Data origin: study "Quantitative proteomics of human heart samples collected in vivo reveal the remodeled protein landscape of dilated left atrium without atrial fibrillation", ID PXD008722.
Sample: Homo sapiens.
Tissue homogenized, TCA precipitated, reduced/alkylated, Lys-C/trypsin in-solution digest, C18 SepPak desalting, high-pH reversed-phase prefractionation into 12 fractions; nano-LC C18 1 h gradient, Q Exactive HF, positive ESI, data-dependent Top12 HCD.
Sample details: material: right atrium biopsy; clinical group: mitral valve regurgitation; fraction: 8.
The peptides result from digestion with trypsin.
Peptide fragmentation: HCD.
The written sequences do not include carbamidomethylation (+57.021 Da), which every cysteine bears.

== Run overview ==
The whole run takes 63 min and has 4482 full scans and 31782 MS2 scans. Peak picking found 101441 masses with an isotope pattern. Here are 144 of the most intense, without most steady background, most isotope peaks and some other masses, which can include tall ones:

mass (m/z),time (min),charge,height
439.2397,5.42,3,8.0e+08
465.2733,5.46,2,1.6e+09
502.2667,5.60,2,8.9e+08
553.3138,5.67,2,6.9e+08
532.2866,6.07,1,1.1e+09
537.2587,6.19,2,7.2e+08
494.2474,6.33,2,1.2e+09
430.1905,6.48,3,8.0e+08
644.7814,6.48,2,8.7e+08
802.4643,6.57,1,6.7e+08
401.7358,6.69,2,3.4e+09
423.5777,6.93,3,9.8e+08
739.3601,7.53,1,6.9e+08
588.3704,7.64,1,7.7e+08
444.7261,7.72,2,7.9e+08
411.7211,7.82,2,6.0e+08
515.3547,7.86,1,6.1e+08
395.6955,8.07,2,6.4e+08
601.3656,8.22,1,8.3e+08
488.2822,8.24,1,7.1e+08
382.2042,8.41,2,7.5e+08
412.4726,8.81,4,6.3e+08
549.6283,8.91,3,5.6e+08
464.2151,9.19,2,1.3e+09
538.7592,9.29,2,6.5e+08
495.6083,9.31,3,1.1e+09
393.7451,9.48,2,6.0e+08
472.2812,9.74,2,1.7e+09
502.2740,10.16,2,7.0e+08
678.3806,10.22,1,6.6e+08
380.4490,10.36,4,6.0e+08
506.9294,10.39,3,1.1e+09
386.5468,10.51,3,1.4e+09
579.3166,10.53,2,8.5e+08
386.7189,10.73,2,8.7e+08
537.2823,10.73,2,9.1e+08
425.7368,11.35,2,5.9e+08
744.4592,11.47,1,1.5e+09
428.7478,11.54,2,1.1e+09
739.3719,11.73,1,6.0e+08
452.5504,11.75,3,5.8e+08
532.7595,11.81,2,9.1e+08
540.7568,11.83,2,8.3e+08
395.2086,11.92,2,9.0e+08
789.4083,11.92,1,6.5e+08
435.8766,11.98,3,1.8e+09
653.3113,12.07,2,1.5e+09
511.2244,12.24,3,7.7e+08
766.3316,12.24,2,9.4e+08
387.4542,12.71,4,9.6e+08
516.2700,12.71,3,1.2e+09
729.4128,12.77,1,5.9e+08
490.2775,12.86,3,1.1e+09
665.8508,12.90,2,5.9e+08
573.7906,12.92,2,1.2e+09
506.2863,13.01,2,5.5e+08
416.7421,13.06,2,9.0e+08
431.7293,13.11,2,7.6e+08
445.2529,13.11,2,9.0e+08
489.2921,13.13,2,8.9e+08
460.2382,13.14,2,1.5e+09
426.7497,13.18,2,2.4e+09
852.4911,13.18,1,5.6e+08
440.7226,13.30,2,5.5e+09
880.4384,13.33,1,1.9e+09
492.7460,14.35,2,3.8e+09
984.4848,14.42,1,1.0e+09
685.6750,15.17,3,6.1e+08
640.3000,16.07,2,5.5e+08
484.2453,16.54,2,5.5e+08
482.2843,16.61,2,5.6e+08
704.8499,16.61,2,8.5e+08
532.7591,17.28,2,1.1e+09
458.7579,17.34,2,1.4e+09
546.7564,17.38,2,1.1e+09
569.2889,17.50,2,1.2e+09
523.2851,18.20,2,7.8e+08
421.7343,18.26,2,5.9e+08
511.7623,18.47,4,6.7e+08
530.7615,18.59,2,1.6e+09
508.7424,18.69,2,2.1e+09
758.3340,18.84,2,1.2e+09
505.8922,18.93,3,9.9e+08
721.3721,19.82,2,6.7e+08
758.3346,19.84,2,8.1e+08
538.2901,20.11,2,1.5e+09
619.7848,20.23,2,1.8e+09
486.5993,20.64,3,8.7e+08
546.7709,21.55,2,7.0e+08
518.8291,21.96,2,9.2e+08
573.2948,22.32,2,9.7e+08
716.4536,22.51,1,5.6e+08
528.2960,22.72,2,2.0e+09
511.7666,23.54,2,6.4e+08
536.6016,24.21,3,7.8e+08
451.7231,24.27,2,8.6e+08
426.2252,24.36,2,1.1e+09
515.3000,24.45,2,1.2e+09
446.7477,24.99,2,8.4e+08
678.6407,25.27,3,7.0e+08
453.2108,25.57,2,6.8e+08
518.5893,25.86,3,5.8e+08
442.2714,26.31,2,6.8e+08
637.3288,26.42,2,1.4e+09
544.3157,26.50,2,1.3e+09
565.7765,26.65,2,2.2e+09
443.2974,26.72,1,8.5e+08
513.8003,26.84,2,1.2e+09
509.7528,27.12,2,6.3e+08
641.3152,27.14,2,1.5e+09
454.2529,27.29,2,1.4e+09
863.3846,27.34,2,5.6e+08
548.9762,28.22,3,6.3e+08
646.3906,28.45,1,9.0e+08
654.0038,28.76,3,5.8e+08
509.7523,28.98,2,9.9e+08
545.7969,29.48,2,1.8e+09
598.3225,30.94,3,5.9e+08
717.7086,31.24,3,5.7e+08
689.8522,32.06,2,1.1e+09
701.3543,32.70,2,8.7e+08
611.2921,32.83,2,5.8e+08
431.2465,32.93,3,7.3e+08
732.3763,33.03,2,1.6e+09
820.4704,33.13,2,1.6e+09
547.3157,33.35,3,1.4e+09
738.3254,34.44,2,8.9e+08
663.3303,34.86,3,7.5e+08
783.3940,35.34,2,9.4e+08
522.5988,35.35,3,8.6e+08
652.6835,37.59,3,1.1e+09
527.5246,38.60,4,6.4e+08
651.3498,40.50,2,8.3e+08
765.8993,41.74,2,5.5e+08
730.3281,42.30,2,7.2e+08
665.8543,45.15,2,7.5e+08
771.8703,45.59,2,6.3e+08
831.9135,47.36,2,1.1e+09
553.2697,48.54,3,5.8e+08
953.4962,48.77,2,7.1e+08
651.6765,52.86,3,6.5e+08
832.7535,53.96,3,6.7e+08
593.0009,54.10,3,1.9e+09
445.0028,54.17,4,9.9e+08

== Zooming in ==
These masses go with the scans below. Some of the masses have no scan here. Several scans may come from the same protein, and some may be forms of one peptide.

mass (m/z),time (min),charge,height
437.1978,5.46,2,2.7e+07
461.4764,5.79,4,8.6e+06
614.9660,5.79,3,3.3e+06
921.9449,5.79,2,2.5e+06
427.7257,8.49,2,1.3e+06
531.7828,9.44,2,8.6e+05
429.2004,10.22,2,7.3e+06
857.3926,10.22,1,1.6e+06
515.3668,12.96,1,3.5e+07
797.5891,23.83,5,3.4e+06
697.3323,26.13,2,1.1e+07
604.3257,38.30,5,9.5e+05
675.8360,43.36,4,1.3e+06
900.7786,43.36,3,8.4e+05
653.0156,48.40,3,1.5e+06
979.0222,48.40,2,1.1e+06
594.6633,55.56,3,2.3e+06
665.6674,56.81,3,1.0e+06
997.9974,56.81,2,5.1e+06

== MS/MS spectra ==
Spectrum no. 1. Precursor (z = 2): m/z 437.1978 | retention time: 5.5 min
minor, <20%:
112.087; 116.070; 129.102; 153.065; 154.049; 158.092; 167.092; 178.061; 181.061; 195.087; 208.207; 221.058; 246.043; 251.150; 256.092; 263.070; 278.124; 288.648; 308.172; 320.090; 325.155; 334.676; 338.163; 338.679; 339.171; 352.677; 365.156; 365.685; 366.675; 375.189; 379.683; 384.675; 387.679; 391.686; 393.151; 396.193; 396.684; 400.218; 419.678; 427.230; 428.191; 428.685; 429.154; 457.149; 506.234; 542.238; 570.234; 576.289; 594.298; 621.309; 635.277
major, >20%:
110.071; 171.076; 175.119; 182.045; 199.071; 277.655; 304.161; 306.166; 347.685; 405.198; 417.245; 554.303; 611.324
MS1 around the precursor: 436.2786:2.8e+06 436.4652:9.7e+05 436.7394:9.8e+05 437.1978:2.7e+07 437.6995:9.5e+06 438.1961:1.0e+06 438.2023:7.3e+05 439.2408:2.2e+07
Assignments:
175.119	y1
304.161	y2
417.245	y3
554.303	y4
277.655	y4^2
611.324	y5
306.166	y5^2
379.683	y6^2
263.070	b2
320.090	b3
457.149	b4
570.234	b5
158.092	y1-NH3
400.218	y3-NH3
594.298	y5-NH3
347.685	y6-CH4SO^2
199.071	b2-CH4SO
256.092	b3-CH4SO
393.151	b4-CH4SO
506.234	b5-CH4SO
635.277	b6-CH4SO
429.154	a4
542.238	a5
405.198	parent-CH4SO^2
428.191	parent-H2O^2
428.685	parent-NH3^2
167.092	int GH-CO
195.087	int GH
251.150	int HL
308.172	int GHL
110.071	imm. H
112.087	imm. R-NH3
Candidate: DM[Oxidation]GHLER
Posterior probability: 99%
Source protein: Myosin light chain kinase 3 (MYLK3, Q32MK0)

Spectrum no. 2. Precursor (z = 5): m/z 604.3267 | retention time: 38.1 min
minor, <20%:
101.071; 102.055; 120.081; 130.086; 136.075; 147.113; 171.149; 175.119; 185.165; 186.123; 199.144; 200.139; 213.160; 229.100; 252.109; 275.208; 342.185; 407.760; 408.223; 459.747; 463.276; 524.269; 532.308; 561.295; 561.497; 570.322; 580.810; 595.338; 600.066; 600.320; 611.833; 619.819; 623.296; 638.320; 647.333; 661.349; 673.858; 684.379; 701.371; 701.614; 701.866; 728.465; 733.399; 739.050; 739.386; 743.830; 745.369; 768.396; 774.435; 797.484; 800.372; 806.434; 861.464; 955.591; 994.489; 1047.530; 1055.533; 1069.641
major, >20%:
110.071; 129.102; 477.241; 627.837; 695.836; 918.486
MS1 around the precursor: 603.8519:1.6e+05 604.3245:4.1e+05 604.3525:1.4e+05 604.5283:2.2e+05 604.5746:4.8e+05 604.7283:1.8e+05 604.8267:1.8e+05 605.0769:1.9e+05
Assignments:
175.119	y1
477.241	y5
768.396	y7
611.833	y11^2
408.223	y11^3
806.434	y15^2
199.144	b2
647.333	b12^2
638.320	b12-H2O^2
171.149	a2
342.185	int PMI
101.071	imm. Q
102.055	imm. E
110.071	imm. H
120.081	imm. F
136.075	imm. Y
Candidate: VVQGKEPAHLM[Oxidation]SLFGGKPMIIYKGGTSR
Posterior probability: 90%
Source protein: Gelsolin (GSN, P06396)

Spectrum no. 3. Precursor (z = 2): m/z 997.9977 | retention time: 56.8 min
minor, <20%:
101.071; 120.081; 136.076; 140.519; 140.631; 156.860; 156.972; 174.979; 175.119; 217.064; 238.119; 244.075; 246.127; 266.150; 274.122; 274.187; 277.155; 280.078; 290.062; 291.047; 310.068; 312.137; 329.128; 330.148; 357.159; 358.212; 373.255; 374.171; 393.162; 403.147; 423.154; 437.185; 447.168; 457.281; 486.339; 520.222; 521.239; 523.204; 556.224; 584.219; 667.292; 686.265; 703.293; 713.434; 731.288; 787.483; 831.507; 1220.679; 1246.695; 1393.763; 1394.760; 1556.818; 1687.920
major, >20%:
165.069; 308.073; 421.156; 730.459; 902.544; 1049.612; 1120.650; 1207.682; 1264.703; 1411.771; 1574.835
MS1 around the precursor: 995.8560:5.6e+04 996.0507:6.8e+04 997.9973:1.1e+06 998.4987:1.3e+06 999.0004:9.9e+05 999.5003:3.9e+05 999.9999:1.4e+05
Assignments:
175.119	y1
274.187	y2
373.255	y3
486.339	y4
730.459	y6
831.507	y7
902.544	y8
1049.612	y9
1120.650	y10
1207.682	y11
1264.703	y12
1411.771	y13
1574.835	y14
1687.920	y15
308.073	b2
421.156	b3
584.219	b4
731.288	b5
713.434	y6-NH3
1246.695	y12-H2O
1393.763	y13-H2O
1556.818	y14-H2O
244.075	b2-CH4SO
290.062	b2-H2O
357.159	b3-CH4SO
403.147	b3-H2O
520.222	b4-CH4SO
667.292	b5-CH4SO
280.078	a2
393.162	a3
556.224	a4
703.293	a5
246.127	int CL-CO
274.122	int CL
277.155	int LY
358.212	int PFL
437.185	int CLY
457.281	int PFLV
120.081	imm. F
136.076	imm. Y
1394.760	y13-H2O iso1
Candidate: M[Oxidation]CLYFGSAFATPFLVVR
Posterior probability: 99%
Source protein: Cytochrome c oxidase subunit 7C, mitochondrial (COX7C, P15954)

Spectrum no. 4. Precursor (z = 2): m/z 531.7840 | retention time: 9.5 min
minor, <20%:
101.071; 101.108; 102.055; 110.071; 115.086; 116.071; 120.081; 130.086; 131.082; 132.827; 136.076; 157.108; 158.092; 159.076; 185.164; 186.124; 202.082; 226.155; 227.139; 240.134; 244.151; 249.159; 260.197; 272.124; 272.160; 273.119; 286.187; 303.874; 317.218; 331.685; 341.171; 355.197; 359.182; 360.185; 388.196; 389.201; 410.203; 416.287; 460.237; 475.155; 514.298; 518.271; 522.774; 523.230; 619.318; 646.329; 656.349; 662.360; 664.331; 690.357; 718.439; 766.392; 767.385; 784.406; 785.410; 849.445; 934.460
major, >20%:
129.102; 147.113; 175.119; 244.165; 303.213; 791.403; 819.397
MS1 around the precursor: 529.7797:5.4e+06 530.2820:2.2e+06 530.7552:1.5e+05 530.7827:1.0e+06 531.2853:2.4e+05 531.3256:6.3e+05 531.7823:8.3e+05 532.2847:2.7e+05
Assignments:
147.113	y1
244.165	y2
518.271	b4
619.318	b5
690.357	b6
819.397	b7
410.203	b7^2
129.102	y1-H2O
130.086	y1-NH3
226.155	y2-H2O
227.139	y2-NH3
355.197	y3-H2O
662.360	a6
791.403	a7
522.774	parent-H2O^2
101.108	imm. K
102.055	imm. E
120.081	imm. F
Candidate: VFRDTAEPK
Posterior probability: 99%
Source protein: Active breakpoint cluster region-related protein (ABR, Q12979)

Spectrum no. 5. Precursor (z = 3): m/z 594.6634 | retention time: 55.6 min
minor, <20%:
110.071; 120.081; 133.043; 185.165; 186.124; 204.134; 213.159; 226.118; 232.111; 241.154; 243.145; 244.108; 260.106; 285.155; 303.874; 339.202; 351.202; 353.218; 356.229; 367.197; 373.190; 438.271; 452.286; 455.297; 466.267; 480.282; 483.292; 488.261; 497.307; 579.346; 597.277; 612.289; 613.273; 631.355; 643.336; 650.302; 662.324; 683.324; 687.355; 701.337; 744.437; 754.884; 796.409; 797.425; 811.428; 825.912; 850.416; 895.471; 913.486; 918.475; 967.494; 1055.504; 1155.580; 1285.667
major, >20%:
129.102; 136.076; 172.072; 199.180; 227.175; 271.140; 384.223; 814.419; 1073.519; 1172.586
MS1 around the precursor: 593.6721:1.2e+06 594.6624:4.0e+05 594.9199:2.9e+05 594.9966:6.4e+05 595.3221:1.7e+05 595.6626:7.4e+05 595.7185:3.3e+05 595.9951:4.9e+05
Assignments:
1172.586	y11
1285.667	y12
643.336	y12^2
227.175	b2
497.307	b5
129.102	y1-H2O
480.282	b5-NH3
199.180	a2
271.140	int QAA
384.223	int IQAA
Candidate: IIQAAINSDGGQPEIKK
Posterior probability: 35%
Other contenders: other (confidence 65%)
Source protein: Histone-lysine N-methyltransferase 2A (KMT2A, Q03164), if the peptide is right

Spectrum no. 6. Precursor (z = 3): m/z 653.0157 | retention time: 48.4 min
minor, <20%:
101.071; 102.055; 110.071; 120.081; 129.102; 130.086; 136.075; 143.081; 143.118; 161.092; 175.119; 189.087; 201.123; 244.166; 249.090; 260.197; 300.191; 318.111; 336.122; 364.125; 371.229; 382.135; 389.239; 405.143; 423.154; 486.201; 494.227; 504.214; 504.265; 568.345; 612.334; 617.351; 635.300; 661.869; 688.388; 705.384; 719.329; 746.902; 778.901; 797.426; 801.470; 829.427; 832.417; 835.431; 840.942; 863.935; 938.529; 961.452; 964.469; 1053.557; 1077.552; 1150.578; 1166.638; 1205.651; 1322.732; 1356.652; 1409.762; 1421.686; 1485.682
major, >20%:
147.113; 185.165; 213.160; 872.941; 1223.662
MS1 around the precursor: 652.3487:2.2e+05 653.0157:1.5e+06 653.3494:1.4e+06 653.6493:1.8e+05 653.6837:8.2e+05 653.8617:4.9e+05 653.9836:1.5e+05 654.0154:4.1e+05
Assignments:
147.113	y1
260.197	y2
389.239	y3
504.265	y4
617.351	y5
688.388	y6
801.470	y7
938.529	y8
1053.557	y9
1166.638	y10
1223.662	y11
612.334	y11^2
1322.732	y12
661.869	y12^2
1409.762	y13
705.384	y13^2
778.901	y14^2
829.427	y15^2
872.941	y16^2
213.160	b2
300.191	b3
635.300	b6
129.102	y1-H2O
130.086	y1-NH3
371.229	y3-H2O
1205.651	y11-H2O
746.902	y14-CH4SO^2
797.426	y15-CH4SO^2
840.942	y16-CH4SO^2
863.935	y16-H2O^2
185.165	a2
161.092	int ST-CO
189.087	int ST
201.123	int IS
249.090	int TM[Oxidation]
318.111	int STM[Oxidation]-H2O
336.122	int STM[Oxidation]
423.154	int STM[Oxidation]S
102.055	imm. E
110.071	imm. H
Candidate: VISTM[Oxidation]SVGIDHLALDEIK
Posterior probability: 99%
Source protein: Glyoxylate reductase/hydroxypyruvate reductase (GRHPR, Q9UBQ7)

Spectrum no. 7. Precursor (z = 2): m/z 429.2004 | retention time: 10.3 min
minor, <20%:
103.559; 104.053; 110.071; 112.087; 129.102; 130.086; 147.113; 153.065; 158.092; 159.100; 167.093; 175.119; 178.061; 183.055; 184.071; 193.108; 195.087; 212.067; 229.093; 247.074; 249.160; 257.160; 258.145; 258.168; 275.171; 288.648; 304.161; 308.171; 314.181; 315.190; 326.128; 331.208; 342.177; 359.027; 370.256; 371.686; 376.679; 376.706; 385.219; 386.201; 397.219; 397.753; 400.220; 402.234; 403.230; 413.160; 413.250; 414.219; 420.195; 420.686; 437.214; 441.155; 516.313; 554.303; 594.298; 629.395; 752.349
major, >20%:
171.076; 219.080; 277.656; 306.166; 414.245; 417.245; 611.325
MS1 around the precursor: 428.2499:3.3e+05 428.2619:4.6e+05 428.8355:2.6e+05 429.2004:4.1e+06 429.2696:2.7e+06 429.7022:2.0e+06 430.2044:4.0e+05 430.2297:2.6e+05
Against scan 1, this peptide measures about 15.99 Da lighter. Shared peaks include that scan's y1, y2, y3, y4, y4^2, y5 and y5^2. Shifted by that mass, divided by the ion's charge: that scan's b2 to 247.074, b4 to 441.155, y6^2 to 371.686.
Assignments:
175.119	y1
304.161	y2
417.245	y3
554.303	y4
277.656	y4^2
611.325	y5
306.166	y5^2
371.686	y6^2
247.074	b2
441.155	b4
158.092	y1-NH3
400.220	y3-NH3
594.298	y5-NH3
219.080	a2
413.160	a4
420.195	parent-H2O^2
420.686	parent-NH3^2
167.093	int GH-CO
195.087	int GH
308.171	int GHL
326.128	int MGH
437.214	int GHLE
104.053	imm. M
110.071	imm. H
112.087	imm. R-NH3
Candidate: DMGHLER
Posterior probability: 99%
Source protein: Myosin light chain kinase 3 (MYLK3, Q32MK0)
Another precursor seems to contribute: NNLIQQK/2 at m/z 429.25, with y1 147.113, b2 229.093, y2 275.171, b3 342.177, y3 403.230, y4 516.313, y5 629.395

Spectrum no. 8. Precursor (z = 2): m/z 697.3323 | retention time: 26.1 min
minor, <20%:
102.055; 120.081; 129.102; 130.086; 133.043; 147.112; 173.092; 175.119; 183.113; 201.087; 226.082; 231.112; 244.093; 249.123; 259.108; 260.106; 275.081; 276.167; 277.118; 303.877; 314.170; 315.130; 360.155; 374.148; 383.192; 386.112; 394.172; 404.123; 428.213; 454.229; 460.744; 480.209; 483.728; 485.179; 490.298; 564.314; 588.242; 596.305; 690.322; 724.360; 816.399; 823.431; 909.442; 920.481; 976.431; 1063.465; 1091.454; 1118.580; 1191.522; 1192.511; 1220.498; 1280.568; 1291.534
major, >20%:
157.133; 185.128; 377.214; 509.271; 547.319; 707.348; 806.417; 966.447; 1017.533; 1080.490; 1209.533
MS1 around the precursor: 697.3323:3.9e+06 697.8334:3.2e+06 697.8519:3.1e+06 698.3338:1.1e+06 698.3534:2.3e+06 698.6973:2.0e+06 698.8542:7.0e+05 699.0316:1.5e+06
Assignments:
175.119	y1
276.167	y2
377.214	y3
490.298	y4
547.319	y5
707.348	y6
806.417	y7
966.447	y8
483.728	y8^2
1080.490	y9
1209.533	y10
1280.568	y11
185.128	b2
314.170	b3
428.213	b4
588.242	b5
690.322	y6-NH3
1063.465	y9-NH3
1191.522	y10-H2O
1192.511	y10-NH3
157.133	a2
173.092	int AE-CO
201.087	int AE
226.082	int EN-H2O
244.093	int EN
260.106	int CV
275.081	int NC
315.130	int AEN
374.148	int NCV
386.112	int ENC-H2O
404.123	int ENC
102.055	imm. E
133.043	imm. C(cam)
Candidate: LAENCVCGLTTR
Posterior probability: 99%
Source protein: Perilipin-5 (PLIN5, Q00G26)

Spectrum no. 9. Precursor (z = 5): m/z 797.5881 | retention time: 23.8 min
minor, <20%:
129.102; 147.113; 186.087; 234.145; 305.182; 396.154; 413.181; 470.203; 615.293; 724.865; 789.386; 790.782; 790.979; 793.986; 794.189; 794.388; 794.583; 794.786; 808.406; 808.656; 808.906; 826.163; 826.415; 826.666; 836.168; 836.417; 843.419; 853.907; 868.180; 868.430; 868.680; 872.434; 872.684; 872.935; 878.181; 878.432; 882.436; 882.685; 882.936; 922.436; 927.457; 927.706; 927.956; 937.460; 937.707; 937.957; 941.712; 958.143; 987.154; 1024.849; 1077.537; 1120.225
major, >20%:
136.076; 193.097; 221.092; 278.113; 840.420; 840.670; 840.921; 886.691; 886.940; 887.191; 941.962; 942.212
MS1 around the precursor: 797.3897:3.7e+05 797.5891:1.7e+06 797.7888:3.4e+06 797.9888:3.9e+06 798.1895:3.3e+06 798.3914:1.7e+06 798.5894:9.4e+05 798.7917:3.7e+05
Assignments:
147.113	y1
234.145	y2
305.182	y3
724.865	y14^2
789.386	y15^2
853.907	y16^2
922.436	y17^2
615.293	y17^3
843.419	y24^3
958.143	y27^3
987.154	y28^3
1024.849	y29^3
1077.537	y31^3
1120.225	y33^3
221.092	b2
278.113	b3
129.102	y1-H2O
193.097	a2
793.986	parent-H2O^5
794.189	parent-NH3^5
186.087	int GAG
396.154	int HEE
136.076	imm. Y
794.388	parent-NH3^5 iso1
794.583	parent-NH3^5 iso2
794.786	parent-NH3^5 iso3
Candidate: GYGYGQGAGTLSTDKGESLGIKHEEAPGHRPTTNPN[Deamidated]ASK
Posterior probability: 65%
Other contenders: GYGYGQGAGTLSTDKGESLGIKHEEAPGHRPTTN[Deamidated]PNASK (confidence 15%); other (confidence 20%)
Positional isomers that this scan does not fully resolve.
Source protein: Cysteine and glycine-rich protein 1 (CSRP1, P21291)

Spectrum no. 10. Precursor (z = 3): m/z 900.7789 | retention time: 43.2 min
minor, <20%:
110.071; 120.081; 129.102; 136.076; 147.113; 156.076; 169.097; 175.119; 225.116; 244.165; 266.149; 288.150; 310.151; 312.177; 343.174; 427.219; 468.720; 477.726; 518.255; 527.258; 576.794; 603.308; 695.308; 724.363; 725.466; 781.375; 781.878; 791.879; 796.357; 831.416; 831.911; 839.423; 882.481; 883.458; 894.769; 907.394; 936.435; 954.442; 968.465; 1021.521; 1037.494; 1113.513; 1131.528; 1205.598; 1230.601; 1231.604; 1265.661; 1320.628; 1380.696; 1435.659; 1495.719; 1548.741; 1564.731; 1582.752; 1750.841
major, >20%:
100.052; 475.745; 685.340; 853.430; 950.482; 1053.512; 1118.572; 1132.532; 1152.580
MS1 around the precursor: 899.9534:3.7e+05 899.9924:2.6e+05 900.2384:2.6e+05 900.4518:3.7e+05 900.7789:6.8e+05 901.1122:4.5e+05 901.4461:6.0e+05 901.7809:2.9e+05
Assignments:
175.119	y1
312.177	y2
685.340	y5
343.174	y5^2
853.430	y7
427.219	y7^2
950.482	y8
475.745	y8^2
1021.521	y9
1118.572	y10
1205.598	y11
603.308	y11^2
1320.628	y12
1435.659	y13
1548.741	y14
288.150	b2
954.442	b10
477.726	b10^2
1053.512	b11
527.258	b11^2
1152.580	b12
576.794	b12^2
1265.661	b13
1380.696	b14
1495.719	b15
1582.752	b16
791.879	b16^2
1750.841	b18
1037.494	y20-NH3^2
936.435	b10-H2O
468.720	b10-H2O^2
518.255	b11-H2O^2
1564.731	b16-H2O
894.769	parent-H2O^3
169.097	int PA
266.149	int PAP
110.071	imm. H
120.081	imm. F
Candidate: RMPPGAEAGSVVLDDSPAPPAPFEHR
Posterior probability: 99%
Source protein: Myosin light chain kinase 3 (MYLK3, Q32MK0)
Another precursor seems to contribute: VNQNLVYESGSLNFSK/2 at m/z 899.95, with y1 147.113, y8 839.423, y9 968.465, y10 1131.528, y11 1230.601

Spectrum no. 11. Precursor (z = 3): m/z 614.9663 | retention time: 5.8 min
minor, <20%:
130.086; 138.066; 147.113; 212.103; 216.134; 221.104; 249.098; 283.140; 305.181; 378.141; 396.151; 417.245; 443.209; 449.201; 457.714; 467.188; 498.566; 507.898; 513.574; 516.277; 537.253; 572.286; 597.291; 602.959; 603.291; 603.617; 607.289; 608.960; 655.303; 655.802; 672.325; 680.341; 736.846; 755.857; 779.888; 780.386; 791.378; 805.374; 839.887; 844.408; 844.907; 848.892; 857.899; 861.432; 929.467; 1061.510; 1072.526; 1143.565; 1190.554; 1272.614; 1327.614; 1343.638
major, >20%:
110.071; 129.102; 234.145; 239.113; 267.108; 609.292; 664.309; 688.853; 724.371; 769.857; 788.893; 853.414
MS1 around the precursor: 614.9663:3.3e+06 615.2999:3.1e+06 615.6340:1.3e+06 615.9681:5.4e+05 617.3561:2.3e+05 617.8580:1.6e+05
Assignments:
147.113	y1
234.145	y2
305.181	y3
516.277	y5
929.467	y9
688.853	y13^2
724.371	y14^2
788.893	y15^2
853.414	y16^2
267.108	b2
396.151	b3
467.188	b4
457.714	b8^2
607.289	b11^2
1327.614	b12
664.309	b12^2
769.857	b14^2
805.374	b15^2
848.892	b16^2
129.102	y1-H2O
130.086	y1-NH3
216.134	y2-H2O
680.341	y13-NH3^2
779.888	y15-H2O^2
780.386	y15-NH3^2
844.408	y16-H2O^2
844.907	y16-NH3^2
249.098	b2-H2O
378.141	b3-H2O
449.201	b8-NH3^2
655.303	b12-H2O^2
655.802	b12-NH3^2
839.887	b16-H2O^2
239.113	a2
608.960	parent-H2O^3
609.292	parent-NH3^3
212.103	int NP
283.140	int PNA
110.071	imm. H
Candidate: HEEAPGHRPTTNPNASK
Posterior probability: 99%
Source protein: Cysteine and glycine-rich protein 1 (CSRP1, P21291)

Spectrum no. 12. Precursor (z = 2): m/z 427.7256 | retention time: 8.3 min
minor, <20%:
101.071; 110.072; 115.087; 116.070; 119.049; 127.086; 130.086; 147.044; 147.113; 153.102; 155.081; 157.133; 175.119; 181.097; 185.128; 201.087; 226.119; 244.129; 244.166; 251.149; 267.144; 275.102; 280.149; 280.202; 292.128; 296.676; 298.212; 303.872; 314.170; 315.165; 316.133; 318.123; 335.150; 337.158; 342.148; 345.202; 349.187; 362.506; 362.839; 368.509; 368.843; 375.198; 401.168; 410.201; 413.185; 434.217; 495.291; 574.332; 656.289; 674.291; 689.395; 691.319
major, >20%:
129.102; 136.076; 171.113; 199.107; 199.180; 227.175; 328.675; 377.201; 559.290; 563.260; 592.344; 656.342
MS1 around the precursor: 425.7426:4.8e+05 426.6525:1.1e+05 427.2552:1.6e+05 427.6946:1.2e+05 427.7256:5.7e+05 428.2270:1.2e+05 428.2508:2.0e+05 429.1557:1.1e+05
Assignments:
147.113	y1
244.166	y2
559.290	y5
280.149	y5^2
656.342	y6
328.675	y6^2
377.201	y7^2
199.107	b2
129.102	y1-H2O
130.086	y1-NH3
495.291	y5-CH4SO
592.344	y6-CH4SO
296.676	y6-CH4SO^2
689.395	y7-CH4SO
345.202	y7-CH4SO^2
181.097	b2-H2O
375.198	b4-H2O
171.113	a2
316.133	int PM[Oxidation]A
342.148	int PPM[Oxidation]
413.185	int PPM[Oxidation]A
Candidate: TPPPM[Oxidation]APK
Posterior probability: 99%
Source protein: Synaptopodin 2-like protein (SYNPO2L, Q9H987)

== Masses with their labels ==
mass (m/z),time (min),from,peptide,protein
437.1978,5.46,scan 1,DM[Oxidation]GHLER,MYLK3
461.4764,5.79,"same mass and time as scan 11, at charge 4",HEEAPGHRPTTNPNASK,CSRP1
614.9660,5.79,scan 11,HEEAPGHRPTTNPNASK,CSRP1
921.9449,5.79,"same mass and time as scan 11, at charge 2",HEEAPGHRPTTNPNASK,CSRP1
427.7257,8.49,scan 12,TPPPM[Oxidation]APK,SYNPO2L
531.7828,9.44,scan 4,VFRDTAEPK,ABR
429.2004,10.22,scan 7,DMGHLER,MYLK3
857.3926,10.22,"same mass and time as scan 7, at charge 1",DMGHLER,MYLK3
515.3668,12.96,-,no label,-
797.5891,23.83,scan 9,GYGYGQGAGTLSTDKGESLGIKHEEAPGHRPTTNPN[Deamidated]ASK (site uncertain),CSRP1
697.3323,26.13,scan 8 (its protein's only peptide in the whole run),LAENCVCGLTTR,PLIN5 (rests on one peptide)
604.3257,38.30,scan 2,VVQGKEPAHLM[Oxidation]SLFGGKPMIIYKGGTSR,GSN
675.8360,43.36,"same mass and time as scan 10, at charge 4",RMPPGAEAGSVVLDDSPAPPAPFEHR,MYLK3
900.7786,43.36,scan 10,RMPPGAEAGSVVLDDSPAPPAPFEHR,MYLK3
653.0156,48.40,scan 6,VISTM[Oxidation]SVGIDHLALDEIK,GRHPR
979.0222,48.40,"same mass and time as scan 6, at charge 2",VISTM[Oxidation]SVGIDHLALDEIK,GRHPR
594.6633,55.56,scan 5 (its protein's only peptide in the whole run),IIQAAINSDGGQPEIKK (only a guess),"KMT2A, if the peptide is right (rests on one peptide)"
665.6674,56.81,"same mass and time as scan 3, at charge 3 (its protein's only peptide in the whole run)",M[Oxidation]CLYFGSAFATPFLVVR,COX7C (rests on one peptide)
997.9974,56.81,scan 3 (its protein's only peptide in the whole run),M[Oxidation]CLYFGSAFATPFLVVR,COX7C (rests on one peptide)

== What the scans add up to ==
- Scans 1, 7 and 10: 2 peptides of Myosin light chain kinase 3 (MYLK3, Q32MK0). These scans cover residues 56-62 and 475-500 of its 819 residues.
- Scans 9 and 11: 2 peptides of Cysteine and glycine-rich protein 1 (CSRP1, P21291). These scans cover residues 70-108 of its 193 residues.